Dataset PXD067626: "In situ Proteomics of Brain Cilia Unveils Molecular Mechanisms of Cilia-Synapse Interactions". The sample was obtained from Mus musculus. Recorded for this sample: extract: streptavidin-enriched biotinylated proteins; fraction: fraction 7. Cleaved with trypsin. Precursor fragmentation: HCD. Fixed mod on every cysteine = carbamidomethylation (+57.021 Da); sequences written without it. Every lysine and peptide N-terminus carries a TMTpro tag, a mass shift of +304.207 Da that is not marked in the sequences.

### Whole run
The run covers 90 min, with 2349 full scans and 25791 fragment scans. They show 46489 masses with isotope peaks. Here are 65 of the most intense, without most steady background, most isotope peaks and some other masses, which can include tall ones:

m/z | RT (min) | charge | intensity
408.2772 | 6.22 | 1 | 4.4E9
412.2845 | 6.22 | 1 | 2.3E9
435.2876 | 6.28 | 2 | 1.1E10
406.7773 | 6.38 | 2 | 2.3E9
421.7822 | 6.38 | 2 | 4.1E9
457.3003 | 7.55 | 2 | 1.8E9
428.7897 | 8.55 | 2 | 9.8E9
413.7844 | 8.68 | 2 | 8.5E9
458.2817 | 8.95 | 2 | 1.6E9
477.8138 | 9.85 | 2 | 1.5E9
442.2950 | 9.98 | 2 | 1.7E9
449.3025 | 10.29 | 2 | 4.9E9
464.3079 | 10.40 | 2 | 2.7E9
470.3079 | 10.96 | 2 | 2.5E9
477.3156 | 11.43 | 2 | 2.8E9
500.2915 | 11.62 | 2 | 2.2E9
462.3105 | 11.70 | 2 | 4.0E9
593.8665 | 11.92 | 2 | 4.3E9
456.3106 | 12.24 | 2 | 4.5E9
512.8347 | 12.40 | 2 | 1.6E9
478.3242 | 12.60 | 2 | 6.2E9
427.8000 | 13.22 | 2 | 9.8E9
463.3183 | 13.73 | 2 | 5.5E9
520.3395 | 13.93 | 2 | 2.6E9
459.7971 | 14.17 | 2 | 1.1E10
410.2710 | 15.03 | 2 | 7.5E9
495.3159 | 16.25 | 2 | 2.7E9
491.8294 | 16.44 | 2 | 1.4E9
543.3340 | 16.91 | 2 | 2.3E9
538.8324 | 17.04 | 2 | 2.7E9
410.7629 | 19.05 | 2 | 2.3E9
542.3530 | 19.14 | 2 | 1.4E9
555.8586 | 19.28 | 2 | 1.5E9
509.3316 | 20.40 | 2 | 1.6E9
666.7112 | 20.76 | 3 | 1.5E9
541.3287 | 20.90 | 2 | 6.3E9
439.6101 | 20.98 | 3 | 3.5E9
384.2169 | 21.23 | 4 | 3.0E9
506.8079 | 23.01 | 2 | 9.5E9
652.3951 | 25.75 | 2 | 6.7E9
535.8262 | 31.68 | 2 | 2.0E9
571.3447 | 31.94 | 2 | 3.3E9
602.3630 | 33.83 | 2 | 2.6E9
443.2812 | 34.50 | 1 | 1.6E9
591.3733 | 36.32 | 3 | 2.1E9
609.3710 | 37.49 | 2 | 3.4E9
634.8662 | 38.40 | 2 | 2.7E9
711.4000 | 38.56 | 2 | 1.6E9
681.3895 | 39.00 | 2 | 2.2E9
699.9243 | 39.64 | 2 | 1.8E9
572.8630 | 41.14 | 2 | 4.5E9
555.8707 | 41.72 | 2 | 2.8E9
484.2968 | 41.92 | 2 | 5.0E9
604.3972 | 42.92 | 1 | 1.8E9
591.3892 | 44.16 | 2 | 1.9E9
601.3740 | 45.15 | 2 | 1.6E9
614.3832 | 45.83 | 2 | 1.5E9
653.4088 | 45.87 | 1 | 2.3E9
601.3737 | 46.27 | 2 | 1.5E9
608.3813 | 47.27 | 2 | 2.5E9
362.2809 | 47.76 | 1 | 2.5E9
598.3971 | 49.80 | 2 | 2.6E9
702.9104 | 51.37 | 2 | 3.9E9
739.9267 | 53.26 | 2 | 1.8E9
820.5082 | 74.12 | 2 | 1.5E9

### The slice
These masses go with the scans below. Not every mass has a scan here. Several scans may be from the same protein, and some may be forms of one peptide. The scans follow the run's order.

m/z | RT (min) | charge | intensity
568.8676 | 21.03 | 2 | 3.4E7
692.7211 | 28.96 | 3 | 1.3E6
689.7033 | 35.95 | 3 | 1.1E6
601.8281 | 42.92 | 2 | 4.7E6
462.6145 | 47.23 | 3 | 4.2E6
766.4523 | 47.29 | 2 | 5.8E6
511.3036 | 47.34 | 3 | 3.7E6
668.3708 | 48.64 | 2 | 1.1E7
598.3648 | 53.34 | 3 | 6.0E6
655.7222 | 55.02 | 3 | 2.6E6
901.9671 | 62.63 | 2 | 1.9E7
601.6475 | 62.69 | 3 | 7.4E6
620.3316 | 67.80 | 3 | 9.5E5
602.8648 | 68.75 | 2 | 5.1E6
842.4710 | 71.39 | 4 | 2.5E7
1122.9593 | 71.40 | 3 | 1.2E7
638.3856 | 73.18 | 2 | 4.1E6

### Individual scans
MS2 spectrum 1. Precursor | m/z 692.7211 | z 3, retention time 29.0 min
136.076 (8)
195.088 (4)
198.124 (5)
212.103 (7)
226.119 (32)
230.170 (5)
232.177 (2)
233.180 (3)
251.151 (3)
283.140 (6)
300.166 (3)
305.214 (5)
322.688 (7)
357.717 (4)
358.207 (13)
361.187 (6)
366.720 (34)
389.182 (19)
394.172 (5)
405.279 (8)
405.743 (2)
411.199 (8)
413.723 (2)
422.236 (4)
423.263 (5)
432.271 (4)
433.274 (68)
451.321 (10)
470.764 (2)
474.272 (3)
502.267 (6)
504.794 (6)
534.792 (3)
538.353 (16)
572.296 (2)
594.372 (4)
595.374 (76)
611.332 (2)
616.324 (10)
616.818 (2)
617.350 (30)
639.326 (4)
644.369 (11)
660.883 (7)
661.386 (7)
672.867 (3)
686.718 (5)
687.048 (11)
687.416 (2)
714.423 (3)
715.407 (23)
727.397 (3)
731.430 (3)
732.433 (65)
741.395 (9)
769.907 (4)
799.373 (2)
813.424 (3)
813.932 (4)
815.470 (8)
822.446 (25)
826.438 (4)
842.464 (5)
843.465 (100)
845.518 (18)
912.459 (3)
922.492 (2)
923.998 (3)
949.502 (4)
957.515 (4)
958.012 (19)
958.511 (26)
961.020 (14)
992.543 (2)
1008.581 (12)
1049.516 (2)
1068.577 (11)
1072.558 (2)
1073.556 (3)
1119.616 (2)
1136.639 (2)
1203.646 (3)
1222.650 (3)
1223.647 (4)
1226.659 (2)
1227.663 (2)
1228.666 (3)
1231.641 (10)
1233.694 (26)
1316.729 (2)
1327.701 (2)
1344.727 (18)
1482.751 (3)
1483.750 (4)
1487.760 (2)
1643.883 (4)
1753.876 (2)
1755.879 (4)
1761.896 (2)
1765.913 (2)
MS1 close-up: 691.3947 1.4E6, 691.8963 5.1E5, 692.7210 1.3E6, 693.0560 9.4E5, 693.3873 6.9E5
Match: QPNAQPQYLHGSK
Reliability: very high, 99%
Identified fragments: 843.465 b5 | 595.374 y3 | 433.274 b1 | 732.433 y4 | 366.720 y4^2 | 226.119 internal QP | 617.350 y8^2 | 1233.694 y8 | 822.446 y12^2 | 715.407 b4 | 389.182 internal PQY | 1344.727 b9 | 845.518 y5 | 538.353 y2 | 358.207 y4-NH3^2 | 1008.581 y6 | 687.048 precursor-NH3^3 | 644.369 b3 | 1068.577 b7 | 1231.641 b8 | 451.321 y1 | 741.395 b10^2 | 136.076 immonium Y | 405.279 a1 | 411.199 internal PNAQ | 815.470 a5 | 212.103 internal PN | 504.794 y6^2 | 283.140 internal PNA | 502.267 internal PQYL | 198.124 internal QP-CO | 305.214 cleaved tag | 686.718 precursor-H2O^3 | 423.263 y5^2 | 195.088 internal HG | 769.907 b11^2 | 826.438 b5-NH3 | 1643.883 y12 | 639.326 internal PQYLH | 813.932 y12-NH3^2 | 357.717 y4-H2O^2 | 251.151 internal LH | 672.867 y9-NH3^2 | 1203.646 a8 | 813.424 b12^2 | 714.423 y4-H2O | 687.416 a4 | 1119.616 y7-NH3 | 1136.639 y7 | 1327.701 b9-NH3 | 1316.729 a9

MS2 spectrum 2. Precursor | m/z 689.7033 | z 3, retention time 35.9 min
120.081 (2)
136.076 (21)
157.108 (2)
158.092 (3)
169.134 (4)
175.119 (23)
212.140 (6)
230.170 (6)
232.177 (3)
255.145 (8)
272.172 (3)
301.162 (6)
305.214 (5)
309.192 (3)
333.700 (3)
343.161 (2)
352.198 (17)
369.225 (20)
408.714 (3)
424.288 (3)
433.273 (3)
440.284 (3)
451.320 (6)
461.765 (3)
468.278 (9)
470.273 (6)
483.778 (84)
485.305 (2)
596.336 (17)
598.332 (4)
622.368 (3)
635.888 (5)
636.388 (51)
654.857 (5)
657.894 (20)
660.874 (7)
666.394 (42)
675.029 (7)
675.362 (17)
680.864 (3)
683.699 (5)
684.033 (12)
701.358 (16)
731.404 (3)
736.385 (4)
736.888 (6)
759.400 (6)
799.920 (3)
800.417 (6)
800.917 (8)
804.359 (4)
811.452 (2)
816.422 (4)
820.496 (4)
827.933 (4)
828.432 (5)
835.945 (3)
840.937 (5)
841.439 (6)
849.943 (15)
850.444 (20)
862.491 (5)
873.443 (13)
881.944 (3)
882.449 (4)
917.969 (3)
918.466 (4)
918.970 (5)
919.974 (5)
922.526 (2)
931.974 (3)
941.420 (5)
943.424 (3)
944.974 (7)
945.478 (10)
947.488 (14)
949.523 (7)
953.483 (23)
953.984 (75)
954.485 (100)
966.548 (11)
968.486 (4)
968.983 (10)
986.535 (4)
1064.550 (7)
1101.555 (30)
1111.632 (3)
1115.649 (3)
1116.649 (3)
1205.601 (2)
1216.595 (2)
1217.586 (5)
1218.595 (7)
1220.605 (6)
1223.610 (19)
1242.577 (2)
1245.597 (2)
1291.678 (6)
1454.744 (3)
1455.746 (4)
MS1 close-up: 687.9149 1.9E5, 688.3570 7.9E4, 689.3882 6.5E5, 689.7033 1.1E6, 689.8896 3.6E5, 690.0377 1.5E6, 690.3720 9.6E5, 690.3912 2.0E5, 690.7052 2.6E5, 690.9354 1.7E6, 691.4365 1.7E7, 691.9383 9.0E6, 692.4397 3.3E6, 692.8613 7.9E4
Match: YQYGGLN[Deamidated]SGRPVTPPR
Reliability: very high, 99%
Identified fragments: 483.778 y9^2 | 666.394 y6 | 1101.555 b7 | 175.119 y1 | 136.076 immonium Y | 850.444 b13^2+i | 369.225 y3 | 352.198 y3-NH3 | 596.336 b2 | 701.358 b10^2 | 849.943 b13^2 | 873.443 b5 | 684.033 precursor-NH3^3 | 966.548 y9 | 468.278 b1 | 800.917 y15^2+i | 255.145 y2-NH3 | 949.523 y9-NH3 | 1064.550 y10-NH3 | 800.417 y15^2 | 1291.678 y13-NH3 | 470.273 y4 | 759.400 b3 | 841.439 b13-H2O^2+i | 301.162 internal SGR | 736.888 y14^2+i | 683.699 precursor-H2O^3 | 840.937 b13-H2O^2 | 654.857 y13^2 | 862.491 y8-NH3 | 305.214 cleaved tag | 816.422 b4 | 986.535 b6 | 1455.746 y14-NH3+i | 736.385 y14^2 | 440.284 a1 | 333.700 y6^2 | 158.092 y1-NH3 | 1454.744 y14-NH3 | 731.404 a3 | 272.172 y2 | 343.161 internal GGLN[Deamidated] | 1245.597 b9 | 157.108 y1-H2O

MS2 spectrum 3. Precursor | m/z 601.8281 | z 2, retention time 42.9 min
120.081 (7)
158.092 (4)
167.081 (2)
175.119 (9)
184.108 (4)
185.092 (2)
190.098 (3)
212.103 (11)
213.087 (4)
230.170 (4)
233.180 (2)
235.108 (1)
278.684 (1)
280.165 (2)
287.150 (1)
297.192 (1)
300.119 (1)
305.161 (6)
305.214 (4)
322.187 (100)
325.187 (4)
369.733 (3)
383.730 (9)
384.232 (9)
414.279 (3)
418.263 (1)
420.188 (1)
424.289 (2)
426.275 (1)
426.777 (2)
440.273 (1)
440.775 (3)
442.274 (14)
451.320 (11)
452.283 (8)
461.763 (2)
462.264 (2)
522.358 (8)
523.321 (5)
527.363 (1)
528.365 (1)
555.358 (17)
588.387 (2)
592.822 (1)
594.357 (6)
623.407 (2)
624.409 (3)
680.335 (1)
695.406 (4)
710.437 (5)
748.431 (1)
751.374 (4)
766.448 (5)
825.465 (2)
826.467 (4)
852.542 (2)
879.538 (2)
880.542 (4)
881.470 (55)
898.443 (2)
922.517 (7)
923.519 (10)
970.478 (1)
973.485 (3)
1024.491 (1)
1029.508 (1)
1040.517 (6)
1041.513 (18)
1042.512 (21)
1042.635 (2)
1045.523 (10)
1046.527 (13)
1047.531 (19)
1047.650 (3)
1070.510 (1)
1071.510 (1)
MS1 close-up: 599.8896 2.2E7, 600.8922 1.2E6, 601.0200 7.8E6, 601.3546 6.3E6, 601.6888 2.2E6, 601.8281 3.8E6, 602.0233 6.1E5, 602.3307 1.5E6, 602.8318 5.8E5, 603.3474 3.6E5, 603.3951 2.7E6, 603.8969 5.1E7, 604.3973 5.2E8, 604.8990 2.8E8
Match: FAATADFR
Reliability: very high, 99%
Identified fragments: 322.187 y2 | 881.470 b6 | 175.119 y1 | 452.283 b1 | 120.081 immonium F | 594.357 b3 | 305.161 y2-NH3 | 523.321 b2 | 766.448 b5 | 695.406 b4 | 751.374 y7 | 158.092 y1-NH3 | 305.214 cleaved tag | 424.289 a1 | 592.822 precursor-H2O^2 | 680.335 y6 | 748.431 b5-H2O | 420.188 y3-NH3

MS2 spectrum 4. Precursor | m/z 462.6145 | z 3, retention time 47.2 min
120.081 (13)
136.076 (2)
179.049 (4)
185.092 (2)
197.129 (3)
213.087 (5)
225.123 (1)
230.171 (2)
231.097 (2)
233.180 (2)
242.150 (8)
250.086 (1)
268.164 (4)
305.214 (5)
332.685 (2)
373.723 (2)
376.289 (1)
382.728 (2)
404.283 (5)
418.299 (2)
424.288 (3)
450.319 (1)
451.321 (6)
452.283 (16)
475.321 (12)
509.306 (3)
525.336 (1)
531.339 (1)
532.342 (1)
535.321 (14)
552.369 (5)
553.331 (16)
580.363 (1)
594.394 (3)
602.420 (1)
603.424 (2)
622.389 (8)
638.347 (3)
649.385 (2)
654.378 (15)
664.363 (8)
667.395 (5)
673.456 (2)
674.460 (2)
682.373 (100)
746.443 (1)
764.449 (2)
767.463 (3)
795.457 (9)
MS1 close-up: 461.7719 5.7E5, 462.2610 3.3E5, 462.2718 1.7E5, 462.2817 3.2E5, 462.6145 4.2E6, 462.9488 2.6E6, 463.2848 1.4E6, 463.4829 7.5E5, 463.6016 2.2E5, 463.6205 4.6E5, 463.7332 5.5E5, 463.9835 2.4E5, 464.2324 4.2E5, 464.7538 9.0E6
Match: VAFPDTK
Reliability: very high, 99%
Identified fragments: 120.081 immonium F | 475.321 b2 | 622.389 b3 | 451.321 y1 | 552.369 y2 | 305.214 cleaved tag | 667.395 y3 | 404.283 b1 | 594.394 a3 | 649.385 y3-H2O | 764.449 y4 | 382.728 y4^2 | 373.723 y4-H2O^2 | 746.443 y4-H2O | 376.289 a1

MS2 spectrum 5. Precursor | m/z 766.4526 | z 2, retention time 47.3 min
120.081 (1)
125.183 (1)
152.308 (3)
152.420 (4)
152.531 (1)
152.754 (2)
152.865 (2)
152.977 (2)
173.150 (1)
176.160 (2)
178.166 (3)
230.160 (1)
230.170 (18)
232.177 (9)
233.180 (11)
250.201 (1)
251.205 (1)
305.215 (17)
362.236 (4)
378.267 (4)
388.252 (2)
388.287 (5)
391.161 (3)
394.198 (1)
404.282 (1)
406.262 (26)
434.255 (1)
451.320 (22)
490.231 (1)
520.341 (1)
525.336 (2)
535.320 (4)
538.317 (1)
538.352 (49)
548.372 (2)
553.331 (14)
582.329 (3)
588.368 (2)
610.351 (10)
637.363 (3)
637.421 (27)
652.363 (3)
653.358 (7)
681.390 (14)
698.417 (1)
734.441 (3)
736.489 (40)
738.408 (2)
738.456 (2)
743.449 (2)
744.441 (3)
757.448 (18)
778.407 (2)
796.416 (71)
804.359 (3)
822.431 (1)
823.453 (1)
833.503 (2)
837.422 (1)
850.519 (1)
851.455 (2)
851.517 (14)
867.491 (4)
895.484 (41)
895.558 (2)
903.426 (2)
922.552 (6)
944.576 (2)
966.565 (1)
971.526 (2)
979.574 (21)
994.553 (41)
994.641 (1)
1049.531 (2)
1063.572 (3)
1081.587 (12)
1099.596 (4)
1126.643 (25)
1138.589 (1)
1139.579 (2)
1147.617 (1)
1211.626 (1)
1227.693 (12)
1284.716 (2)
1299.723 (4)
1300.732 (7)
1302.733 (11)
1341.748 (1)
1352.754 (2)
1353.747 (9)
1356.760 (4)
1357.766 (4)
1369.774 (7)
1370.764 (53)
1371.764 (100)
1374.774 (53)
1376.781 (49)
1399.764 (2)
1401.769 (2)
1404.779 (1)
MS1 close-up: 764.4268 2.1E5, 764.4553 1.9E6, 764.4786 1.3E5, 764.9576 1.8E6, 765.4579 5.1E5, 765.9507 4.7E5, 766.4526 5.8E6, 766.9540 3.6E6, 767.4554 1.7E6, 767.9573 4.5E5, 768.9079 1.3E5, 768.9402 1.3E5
Match: TFGADVVSK
Reliability: very high, 99%
Identified fragments: 796.416 b5 | 538.352 y2 | 994.553 b7 | 895.484 b6 | 736.489 y4 | 637.421 y3 | 406.262 b1 | 1126.643 y8 | 451.320 y1 | 979.574 y7 | 757.448 precursor-H2O^2 | 305.215 cleaved tag | 851.517 y5 | 553.331 b2 | 681.390 b4 | 1081.587 b8 | 610.351 b3 | 922.552 y6 | 535.320 b2-H2O | 867.491 a6 | 378.267 a1 | 1063.572 b8-H2O | 391.161 internal FGAD | 525.336 a2 | 778.407 b5-H2O | 833.503 y5-H2O | 966.565 a7 | 120.081 immonium F | 520.341 y2-H2O

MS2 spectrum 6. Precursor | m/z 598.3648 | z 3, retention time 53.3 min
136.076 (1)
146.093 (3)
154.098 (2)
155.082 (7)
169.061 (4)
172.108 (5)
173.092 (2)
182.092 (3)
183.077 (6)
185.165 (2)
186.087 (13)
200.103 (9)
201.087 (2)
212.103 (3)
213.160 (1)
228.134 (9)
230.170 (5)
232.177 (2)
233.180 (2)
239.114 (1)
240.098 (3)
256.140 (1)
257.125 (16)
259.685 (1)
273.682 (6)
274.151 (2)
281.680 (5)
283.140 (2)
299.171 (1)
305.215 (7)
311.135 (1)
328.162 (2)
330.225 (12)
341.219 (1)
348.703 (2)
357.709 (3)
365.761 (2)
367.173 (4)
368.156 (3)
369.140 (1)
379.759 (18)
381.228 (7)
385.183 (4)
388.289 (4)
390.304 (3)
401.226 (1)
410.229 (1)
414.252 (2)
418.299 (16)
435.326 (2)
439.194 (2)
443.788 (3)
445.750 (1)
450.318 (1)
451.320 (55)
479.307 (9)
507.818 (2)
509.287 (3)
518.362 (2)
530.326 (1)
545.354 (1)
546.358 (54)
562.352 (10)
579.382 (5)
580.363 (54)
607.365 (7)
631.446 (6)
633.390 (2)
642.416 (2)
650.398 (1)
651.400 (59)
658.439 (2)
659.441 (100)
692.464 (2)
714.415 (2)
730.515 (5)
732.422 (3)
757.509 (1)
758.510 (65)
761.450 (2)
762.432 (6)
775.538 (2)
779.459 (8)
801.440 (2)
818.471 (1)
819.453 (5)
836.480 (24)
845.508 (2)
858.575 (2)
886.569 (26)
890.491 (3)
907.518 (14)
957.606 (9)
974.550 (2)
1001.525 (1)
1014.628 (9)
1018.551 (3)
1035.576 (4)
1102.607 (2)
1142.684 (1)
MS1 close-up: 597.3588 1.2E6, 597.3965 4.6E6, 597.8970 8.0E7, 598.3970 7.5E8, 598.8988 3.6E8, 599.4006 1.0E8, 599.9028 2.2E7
Match: LQLVQAGQAEK
Reliability: very high, 99%
Identified fragments: 659.441 b3 | 758.510 b4 | 651.400 y3 | 451.320 y1 | 546.358 b2 | 580.363 y2 | 886.569 b5 | 836.480 y5 | 418.299 b1 | 257.125 internal QAG | 907.518 y6 | 186.087 internal GQ | 562.352 y2-H2O | 200.103 internal QA | 957.606 b6 | 228.134 internal VQ | 1014.628 b7 | 779.459 y4 | 381.228 y4-H2O^2 | 305.215 cleaved tag | 762.432 y4-NH3 | 631.446 a3 | 183.077 internal AE-H2O | 172.108 internal QA-CO | 819.453 y5-NH3 | 281.680 y2-H2O^2 | 730.515 a4 | 1035.576 y7 | 385.183 internal QAGQ | 1018.551 y7-NH3 | 390.304 a1 | 509.287 y7-H2O^2 | 890.491 y6-NH3 | 518.362 a2 | 328.162 internal AGQA | 858.575 a5 | 201.087 internal AE | 761.450 y4-H2O | 633.390 y3-H2O | 185.165 internal LV-CO | 173.092 internal AE-CO | 642.416 b3-NH3 | 341.219 internal QLV | 818.471 y5-H2O | 445.750 y6-NH3^2 | 410.229 y5-NH3^2 | 213.160 internal LV | 1142.684 b8 | 299.171 internal VQA

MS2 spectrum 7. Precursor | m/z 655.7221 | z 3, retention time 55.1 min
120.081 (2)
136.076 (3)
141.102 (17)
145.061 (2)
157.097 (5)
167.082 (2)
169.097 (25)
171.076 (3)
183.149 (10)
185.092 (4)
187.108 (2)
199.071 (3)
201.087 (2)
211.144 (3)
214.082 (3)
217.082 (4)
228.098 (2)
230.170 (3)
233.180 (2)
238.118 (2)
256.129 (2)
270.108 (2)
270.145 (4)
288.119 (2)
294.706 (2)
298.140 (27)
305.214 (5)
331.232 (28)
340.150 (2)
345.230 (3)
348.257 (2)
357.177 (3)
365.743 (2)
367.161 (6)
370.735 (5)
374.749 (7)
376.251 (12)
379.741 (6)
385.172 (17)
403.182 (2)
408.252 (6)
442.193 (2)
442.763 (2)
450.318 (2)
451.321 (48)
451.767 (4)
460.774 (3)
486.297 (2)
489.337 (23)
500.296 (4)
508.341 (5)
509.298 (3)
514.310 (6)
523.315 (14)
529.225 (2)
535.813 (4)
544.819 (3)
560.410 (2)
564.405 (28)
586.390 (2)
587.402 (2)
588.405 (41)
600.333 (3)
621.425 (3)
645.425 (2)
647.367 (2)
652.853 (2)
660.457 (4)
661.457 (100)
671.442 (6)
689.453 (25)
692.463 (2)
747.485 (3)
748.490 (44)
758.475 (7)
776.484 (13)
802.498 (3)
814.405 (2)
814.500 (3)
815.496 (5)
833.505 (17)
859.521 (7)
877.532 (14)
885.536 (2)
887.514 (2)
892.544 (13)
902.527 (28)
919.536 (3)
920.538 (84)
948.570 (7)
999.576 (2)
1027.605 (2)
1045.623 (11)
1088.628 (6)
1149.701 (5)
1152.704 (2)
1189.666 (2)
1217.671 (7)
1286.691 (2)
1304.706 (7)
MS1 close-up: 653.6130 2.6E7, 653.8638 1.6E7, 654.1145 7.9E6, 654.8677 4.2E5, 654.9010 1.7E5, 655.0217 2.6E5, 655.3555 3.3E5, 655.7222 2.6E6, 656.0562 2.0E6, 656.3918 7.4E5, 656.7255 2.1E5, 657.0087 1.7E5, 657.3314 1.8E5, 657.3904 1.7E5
Match: ALVTSGSPAESPLK
Reliability: very high, 99%
Identified fragments: 661.457 y3 | 920.538 b7 | 451.321 y1 | 748.490 y4 | 588.405 b3 | 331.232 y3^2 | 564.405 y2 | 902.527 b7-H2O | 298.140 internal PAE | 689.453 b4 | 169.097 internal PA | 489.337 b2 | 833.505 b6 | 141.102 internal PA-CO | 385.172 internal SPAE | 523.315 y7^2 | 877.532 y5 | 776.484 b5 | 892.544 a7 | 376.251 b1 | 1045.623 y7 | 183.149 internal PL-CO | 859.521 y5-H2O | 374.749 y4^2 | 1304.706 b11 | 948.570 y6 | 1217.671 b10 | 758.475 b5-H2O | 1088.628 b9 | 671.442 b4-H2O | 514.310 y7-H2O^2 | 305.214 cleaved tag | 815.496 b6-H2O | 157.097 internal SP-CO | 217.082 internal ES | 185.092 internal SP | 199.071 internal ES-H2O | 211.144 internal PL | 201.087 internal AE | 288.119 internal AES | 256.129 internal SPA | 1027.605 y7-H2O | 365.743 y4-H2O^2 | 560.410 a3 | 270.108 internal AES-H2O | 999.576 b8-H2O | 145.061 internal SG | 348.257 a1 | 238.118 internal SPA-H2O | 167.082 internal SP-H2O | 1286.691 b11-H2O | 1189.666 y9

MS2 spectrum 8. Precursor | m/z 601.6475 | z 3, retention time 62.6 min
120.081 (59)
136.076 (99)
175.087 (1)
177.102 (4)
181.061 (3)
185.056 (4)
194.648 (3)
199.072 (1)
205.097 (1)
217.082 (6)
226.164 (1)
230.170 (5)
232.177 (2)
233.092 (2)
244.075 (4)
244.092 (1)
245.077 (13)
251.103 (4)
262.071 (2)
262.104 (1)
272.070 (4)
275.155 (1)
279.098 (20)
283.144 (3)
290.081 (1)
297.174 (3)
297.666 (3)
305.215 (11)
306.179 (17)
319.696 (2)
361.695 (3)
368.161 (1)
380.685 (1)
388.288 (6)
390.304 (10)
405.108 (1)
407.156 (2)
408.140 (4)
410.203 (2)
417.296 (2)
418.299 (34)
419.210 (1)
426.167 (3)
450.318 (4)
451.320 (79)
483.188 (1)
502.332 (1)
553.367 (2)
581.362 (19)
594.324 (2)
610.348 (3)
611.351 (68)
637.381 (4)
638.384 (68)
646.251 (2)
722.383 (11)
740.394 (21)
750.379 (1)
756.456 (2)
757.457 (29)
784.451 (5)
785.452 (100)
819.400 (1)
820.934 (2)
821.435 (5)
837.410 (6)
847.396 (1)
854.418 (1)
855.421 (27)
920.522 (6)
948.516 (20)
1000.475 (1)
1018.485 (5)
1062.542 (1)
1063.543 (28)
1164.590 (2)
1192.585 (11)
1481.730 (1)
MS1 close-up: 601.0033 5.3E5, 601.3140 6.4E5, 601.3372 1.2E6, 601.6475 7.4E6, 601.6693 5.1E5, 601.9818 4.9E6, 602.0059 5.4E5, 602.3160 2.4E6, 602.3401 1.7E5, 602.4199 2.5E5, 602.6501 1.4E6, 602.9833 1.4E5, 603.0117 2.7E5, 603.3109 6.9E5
Match: IYGFYDECK
Reliability: very high, 99%
Identified fragments: 785.452 b4 | 136.076 immonium Y | 451.320 y1 | 611.351 y2 | 638.384 b3 | 120.081 immonium F | 418.299 b1 | 757.457 a4 | 1063.543 b6 | 855.421 y4 | 740.394 y3 | 279.098 internal YD | 948.516 b5 | 581.362 b2 | 306.179 y2^2 | 245.077 internal DE | 722.383 y3-H2O | 305.215 cleaved tag | 1192.585 b7 | 390.304 a1 | 920.522 a5 | 217.082 internal DE-CO | 837.410 y4-H2O | 1018.485 y5 | 272.070 internal EC-H2O | 177.102 internal GF-CO | 251.103 internal YD-CO | 408.140 internal YDE | 297.666 y2-NH3^2 | 426.167 internal FYD | 361.695 y3-H2O^2 | 594.324 y2-NH3 | 1164.590 a7 | 553.367 a2 | 368.161 internal YGF | 405.108 internal DEC | 205.097 internal GF | 1000.475 y5-H2O | 483.188 internal GFYD | 226.164 y1^2 | 290.081 internal EC | 419.210 y4-H2O^2

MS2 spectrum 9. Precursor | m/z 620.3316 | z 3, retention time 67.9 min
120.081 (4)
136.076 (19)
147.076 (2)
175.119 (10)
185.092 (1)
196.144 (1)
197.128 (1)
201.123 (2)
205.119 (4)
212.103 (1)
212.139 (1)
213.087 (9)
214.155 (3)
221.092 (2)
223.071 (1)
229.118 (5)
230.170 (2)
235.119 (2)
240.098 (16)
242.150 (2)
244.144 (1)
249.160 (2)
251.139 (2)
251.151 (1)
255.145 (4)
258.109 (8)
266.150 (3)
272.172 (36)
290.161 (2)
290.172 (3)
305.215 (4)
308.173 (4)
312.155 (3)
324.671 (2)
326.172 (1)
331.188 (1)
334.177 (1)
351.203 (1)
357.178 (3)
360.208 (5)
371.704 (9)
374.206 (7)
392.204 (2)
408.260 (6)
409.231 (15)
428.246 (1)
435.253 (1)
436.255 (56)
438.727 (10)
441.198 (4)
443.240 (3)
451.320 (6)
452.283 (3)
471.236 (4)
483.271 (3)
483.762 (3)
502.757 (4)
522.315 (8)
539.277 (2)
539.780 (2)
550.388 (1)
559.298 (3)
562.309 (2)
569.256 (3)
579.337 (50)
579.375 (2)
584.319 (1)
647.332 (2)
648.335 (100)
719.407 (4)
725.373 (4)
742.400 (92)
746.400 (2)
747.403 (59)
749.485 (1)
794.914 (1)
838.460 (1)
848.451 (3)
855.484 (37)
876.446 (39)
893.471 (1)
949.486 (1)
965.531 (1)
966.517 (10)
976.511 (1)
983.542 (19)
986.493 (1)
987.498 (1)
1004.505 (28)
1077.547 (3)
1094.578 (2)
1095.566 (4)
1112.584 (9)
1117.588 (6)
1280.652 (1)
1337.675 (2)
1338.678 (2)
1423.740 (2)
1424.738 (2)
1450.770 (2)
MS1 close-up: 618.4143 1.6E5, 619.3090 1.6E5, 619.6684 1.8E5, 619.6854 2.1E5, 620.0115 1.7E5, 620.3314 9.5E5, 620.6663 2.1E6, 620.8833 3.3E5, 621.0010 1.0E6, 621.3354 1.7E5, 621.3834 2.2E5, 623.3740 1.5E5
Match: MPDVEQLYGLHPR
Reliability: very high, 99%
Identified fragments: 648.335 b3 | 742.400 y6 | 747.403 b4 | 436.255 b1 | 579.337 y5 | 876.446 b5 | 855.484 y7 | 272.172 y2 | 1004.505 b6 | 983.542 y8 | 136.076 immonium Y | 240.098 internal EQ-H2O | 409.231 y3 | 966.517 y8-NH3 | 175.119 y1 | 213.087 internal PD | 371.704 y6^2 | 1112.584 y9 | 258.109 internal EQ | 522.315 y4 | 408.260 a1 | 1117.588 b7 | 229.118 internal VE | 255.145 y2-NH3 | 719.407 a4 | 305.215 cleaved tag | 308.173 internal GLH | 471.236 internal YGLH | 441.198 internal PDVE | 205.119 y3^2 | 1095.566 y9-NH3 | 725.373 y6-NH3 | 290.172 y5^2 | 483.762 y8-NH3^2 | 214.155 internal QL-CO | 312.155 internal PDV | 848.451 a5 | 357.178 internal VEQ | 569.256 internal PDVEQ | 392.204 y3-NH3 | 1338.678 b9+i | 562.309 y5-NH3 | 1337.675 b9 | 242.150 internal QL | 1094.578 y9-H2O | 1424.738 y12+i | 1450.770 b10 | 1423.740 y12 | 201.123 internal VE-CO | 221.092 internal YG | 235.119 internal HP | 838.460 y7-NH3 | 428.246 y7^2 | 976.511 a6 | 334.177 internal LYG | 185.092 internal PD-CO | 251.151 internal LH | 987.498 b6-H2O+i | 986.493 b6-H2O | 1280.652 b8

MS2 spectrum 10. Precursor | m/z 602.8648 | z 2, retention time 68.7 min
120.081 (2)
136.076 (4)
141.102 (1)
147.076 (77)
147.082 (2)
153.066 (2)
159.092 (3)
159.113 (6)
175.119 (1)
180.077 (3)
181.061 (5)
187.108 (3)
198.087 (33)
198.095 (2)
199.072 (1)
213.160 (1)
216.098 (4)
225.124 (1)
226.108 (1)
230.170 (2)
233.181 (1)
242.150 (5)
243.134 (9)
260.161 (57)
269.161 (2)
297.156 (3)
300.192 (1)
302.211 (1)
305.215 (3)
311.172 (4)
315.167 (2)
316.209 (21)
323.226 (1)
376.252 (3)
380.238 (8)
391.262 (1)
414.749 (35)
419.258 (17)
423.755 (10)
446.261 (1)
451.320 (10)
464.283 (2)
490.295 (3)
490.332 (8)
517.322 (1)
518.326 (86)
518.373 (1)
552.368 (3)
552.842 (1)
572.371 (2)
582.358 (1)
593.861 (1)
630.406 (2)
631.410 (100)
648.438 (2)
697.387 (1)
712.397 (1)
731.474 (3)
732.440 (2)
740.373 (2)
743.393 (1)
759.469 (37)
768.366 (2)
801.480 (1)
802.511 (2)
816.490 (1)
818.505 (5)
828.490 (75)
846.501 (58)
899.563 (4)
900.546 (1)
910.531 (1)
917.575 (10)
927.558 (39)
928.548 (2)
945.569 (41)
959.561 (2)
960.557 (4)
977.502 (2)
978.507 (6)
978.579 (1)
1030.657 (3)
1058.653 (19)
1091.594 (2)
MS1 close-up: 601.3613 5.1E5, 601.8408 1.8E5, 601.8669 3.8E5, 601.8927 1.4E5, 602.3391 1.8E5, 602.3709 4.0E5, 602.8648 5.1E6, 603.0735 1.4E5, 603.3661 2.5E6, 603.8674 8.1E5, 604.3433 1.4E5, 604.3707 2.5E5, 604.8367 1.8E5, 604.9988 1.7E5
Match: NVIQSVLQ
Reliability: very high, 99%
Identified fragments: 631.410 b3 | 518.326 b2 | 147.076 y1 | 828.490 b5-H2O | 846.501 b5 | 260.161 y2 | 945.569 b6 | 927.558 b6-H2O | 759.469 b4 | 198.087 internal QS-H2O | 1058.653 b7 | 419.258 b1 | 917.575 a6 | 243.134 y2-NH3 | 490.332 a2 | 159.113 internal SV-CO | 242.150 y2-H2O | 818.505 a5 | 216.098 internal QS | 731.474 a4 | 1030.657 a7 | 297.156 internal QSV-H2O | 187.108 internal SV | 305.215 cleaved tag | 315.167 internal QSV | 928.548 b6-NH3 | 213.160 internal VI | 391.262 a1 | 446.261 y4 | 300.192 internal SVL | 593.861 precursor-H2O^2

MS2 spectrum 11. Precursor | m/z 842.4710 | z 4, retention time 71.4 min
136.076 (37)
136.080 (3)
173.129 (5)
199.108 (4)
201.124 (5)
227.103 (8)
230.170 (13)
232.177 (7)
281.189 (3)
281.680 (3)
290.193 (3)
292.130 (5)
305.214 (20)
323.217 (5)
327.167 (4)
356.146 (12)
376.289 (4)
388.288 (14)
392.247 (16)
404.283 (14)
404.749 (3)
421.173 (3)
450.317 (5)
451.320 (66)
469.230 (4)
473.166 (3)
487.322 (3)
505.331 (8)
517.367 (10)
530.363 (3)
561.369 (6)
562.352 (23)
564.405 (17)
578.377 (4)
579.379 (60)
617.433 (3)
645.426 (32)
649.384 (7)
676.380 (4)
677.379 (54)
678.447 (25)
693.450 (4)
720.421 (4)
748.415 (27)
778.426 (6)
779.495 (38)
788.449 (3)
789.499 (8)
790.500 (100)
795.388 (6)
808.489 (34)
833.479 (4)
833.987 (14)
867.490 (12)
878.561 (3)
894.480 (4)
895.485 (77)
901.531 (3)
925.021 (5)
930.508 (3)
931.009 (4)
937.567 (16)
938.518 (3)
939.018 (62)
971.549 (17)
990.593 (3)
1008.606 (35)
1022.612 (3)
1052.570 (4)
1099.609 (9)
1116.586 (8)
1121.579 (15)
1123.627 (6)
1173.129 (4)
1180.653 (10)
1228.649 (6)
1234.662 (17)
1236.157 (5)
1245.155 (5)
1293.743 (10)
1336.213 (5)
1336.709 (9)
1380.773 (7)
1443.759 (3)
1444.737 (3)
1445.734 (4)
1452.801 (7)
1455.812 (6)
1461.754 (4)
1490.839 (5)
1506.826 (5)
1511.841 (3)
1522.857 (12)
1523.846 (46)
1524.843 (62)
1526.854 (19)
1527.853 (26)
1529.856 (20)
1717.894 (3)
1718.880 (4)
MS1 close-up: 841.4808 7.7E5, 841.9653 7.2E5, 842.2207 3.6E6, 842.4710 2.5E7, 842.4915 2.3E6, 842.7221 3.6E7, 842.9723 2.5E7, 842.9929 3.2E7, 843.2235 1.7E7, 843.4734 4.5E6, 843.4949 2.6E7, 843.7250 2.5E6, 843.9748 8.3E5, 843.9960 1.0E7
Match: VLQYYQESEKPEELGSVTVQK
Reliability: very high, 99%
Identified fragments: 451.320 y1 | 939.018 b10^2 | 579.379 y2 | 779.495 y4 | 136.076 immonium Y | 808.489 b4 | 645.426 b3 | 678.447 y3 | 562.352 y2-NH3 | 305.214 cleaved tag | 971.549 b5 | 404.283 b1 | 356.146 internal PEE | 517.367 b2 | 1336.709 b18-NH3^2 | 1099.609 b6 | 1116.586 b13^2 | 649.384 internal SEK | 778.426 internal ESEK | 561.369 y2-H2O | 1228.649 b7 | 1490.839 y11 | 1236.157 b16-H2O^2 | 1245.155 b16^2 | 1336.213 b18-H2O^2 | 376.289 a1 | 1173.129 b14^2 | 1445.734 b9+i | 931.009 b10-NH3^2+i | 469.230 internal PEEL | 290.193 y2^2 | 788.449 internal EKPE | 1022.612 y7 | 1444.737 b9 | 878.561 y5 | 617.433 a3 | 281.680 y2-NH3^2 | 421.173 internal YQE | 930.508 b10-NH3^2

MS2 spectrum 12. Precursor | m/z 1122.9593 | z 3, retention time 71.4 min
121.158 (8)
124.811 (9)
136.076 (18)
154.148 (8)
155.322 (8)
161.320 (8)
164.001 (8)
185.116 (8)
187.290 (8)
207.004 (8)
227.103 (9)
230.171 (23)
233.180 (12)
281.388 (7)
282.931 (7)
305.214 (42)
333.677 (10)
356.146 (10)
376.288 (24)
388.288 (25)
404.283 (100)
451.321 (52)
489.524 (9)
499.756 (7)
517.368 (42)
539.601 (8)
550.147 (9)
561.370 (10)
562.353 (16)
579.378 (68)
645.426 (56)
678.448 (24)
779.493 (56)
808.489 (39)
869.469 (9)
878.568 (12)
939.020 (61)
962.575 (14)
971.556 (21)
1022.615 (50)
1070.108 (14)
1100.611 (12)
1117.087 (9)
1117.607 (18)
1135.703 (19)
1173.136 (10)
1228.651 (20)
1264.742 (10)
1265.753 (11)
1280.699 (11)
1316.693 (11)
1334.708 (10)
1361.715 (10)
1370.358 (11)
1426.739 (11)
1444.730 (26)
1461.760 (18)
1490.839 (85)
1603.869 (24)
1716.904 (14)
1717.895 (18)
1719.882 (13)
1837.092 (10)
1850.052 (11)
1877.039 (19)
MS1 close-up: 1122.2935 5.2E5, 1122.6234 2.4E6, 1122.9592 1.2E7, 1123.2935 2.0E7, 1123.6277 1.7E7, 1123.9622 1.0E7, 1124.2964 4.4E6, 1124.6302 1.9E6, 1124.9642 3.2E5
Same neutral mass as scan 11, in a different charge state and at about the same time. Recurring here: scan 11's b14^2, y1, y2, y3, y4, y5, y7 and y11.
Match: VLQYYQESEKPEELGSVTVQK
Reliability: very high, 99%
Identified fragments: 404.283 b1 | 1490.839 y11 | 579.378 y2 | 939.020 b10^2 | 779.493 y4 | 645.426 b3 | 451.321 y1 | 1022.615 y7 | 305.214 cleaved tag | 517.368 b2 | 808.489 b4 | 1444.730 b9 | 376.288 a1 | 678.448 y3 | 971.556 b5 | 1228.651 b7 | 1135.703 y8 | 1877.039 b10 | 136.076 immonium Y | 562.353 y2-NH3 | 1070.108 y14^2 | 878.568 y5 | 1265.753 y9+i | 1264.742 y9 | 1361.715 y18^2 | 561.370 y2-H2O | 1173.136 b14^2 | 356.146 internal PEE | 227.103 internal PE

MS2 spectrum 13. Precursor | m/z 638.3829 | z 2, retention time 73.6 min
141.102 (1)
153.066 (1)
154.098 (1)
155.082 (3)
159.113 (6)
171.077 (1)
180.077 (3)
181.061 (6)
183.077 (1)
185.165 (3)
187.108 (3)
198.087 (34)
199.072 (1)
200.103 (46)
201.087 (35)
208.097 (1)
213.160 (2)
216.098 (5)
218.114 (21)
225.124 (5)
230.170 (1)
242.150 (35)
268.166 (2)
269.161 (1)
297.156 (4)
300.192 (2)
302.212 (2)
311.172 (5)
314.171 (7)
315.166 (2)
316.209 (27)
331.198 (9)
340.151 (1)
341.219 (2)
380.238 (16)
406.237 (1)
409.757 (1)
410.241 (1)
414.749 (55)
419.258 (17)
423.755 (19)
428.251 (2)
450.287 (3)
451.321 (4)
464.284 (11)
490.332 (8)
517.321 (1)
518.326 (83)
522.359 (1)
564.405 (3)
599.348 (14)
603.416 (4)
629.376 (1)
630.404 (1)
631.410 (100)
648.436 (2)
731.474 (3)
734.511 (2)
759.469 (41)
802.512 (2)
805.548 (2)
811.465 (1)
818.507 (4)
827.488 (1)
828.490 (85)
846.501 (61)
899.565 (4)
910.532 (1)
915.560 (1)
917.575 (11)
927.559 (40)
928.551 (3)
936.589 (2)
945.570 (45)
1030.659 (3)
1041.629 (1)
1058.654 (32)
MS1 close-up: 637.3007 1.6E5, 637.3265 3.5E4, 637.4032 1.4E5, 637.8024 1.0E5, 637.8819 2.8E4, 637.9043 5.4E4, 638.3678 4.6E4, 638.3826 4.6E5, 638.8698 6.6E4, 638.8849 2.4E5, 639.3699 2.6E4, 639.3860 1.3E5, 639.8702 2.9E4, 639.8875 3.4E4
Against scan 10, the neutral mass is about 71.04 Da heavier. The peaks in common include that scan's b1, b2, b3, b4, b5, b6 and b7. Shifted by that mass: scan 10's y1 to 218.114 (y2 here), y2 to 331.198 (y3 here).
Match: NVIQSVLQA
Reliability: very high, 99%
Identified fragments: 631.410 b3 | 828.490 b5-H2O | 518.326 b2 | 846.501 b5 | 200.103 y2-H2O | 945.570 b6 | 759.469 b4 | 927.559 b6-H2O | 201.087 y2-NH3 | 242.150 internal IQ | 198.087 internal QS-H2O | 1058.654 b7 | 218.114 y2 | 419.258 b1 | 917.575 a6 | 331.198 y3 | 490.332 a2 | 314.171 y3-NH3 | 159.113 internal SV-CO | 216.098 internal QS | 297.156 internal QSV-H2O | 818.507 a5 | 603.416 a3 | 185.165 internal VI-CO | 928.551 b6-NH3 | 187.108 internal SV | 731.474 a4 | 1030.659 a7 | 213.160 internal VI | 315.166 internal QSV | 428.251 internal VIQS | 341.219 internal VIQ | 300.192 internal SVL | 629.376 precursor-H2O^2 | 1041.629 b7-NH3

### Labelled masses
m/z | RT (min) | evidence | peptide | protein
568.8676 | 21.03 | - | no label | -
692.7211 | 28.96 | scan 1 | QPNAQPQYLHGSK | Cyfip1
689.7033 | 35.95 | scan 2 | YQYGGLN[Deamidated]SGRPVTPPR | Ppp1cb
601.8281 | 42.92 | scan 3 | FAATADFR | Rala
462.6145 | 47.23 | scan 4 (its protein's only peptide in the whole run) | VAFPDTK | Abhd17b (or a close relative) (rests on one peptide)
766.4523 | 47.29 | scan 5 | TFGADVVSK | Ppp1cb
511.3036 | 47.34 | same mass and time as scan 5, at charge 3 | TFGADVVSK | Ppp1cb
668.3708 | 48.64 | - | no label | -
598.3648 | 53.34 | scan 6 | LQLVQAGQAEK | Farsa
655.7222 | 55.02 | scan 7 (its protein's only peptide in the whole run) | ALVTSGSPAESPLK | Cracdl (rests on one peptide)
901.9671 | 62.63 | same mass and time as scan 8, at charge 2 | IYGFYDECK | Ppp1cb (or a close relative)
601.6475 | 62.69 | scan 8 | IYGFYDECK | Ppp1cb (or a close relative)
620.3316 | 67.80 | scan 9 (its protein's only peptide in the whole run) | MPDVEQLYGLHPR | Fbxo38 (rests on one peptide)
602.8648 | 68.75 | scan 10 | NVIQSVLQ | Cyfip1
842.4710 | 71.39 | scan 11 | VLQYYQESEKPEELGSVTVQK | Mtch2
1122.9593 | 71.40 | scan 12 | VLQYYQESEKPEELGSVTVQK | Mtch2
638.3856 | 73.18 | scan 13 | NVIQSVLQA | Cyfip1

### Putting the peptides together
- Scans 1, 10 and 13: 3 peptides of Cytoplasmic FMR1-interacting protein 1 (Cyfip1, Q7TMB8). These scans cover residues 505-513 and 880-892 of its 1253 residues.
- Scans 2, 5 and 8: 3 peptides of Serine/threonine-protein phosphatase PP1-beta catalytic subunit (Ppp1cb, P62141). These scans cover residues 132-140, 225-233 and 304-319 of its 327 residues. 1 of the peptides could also come from a close relative.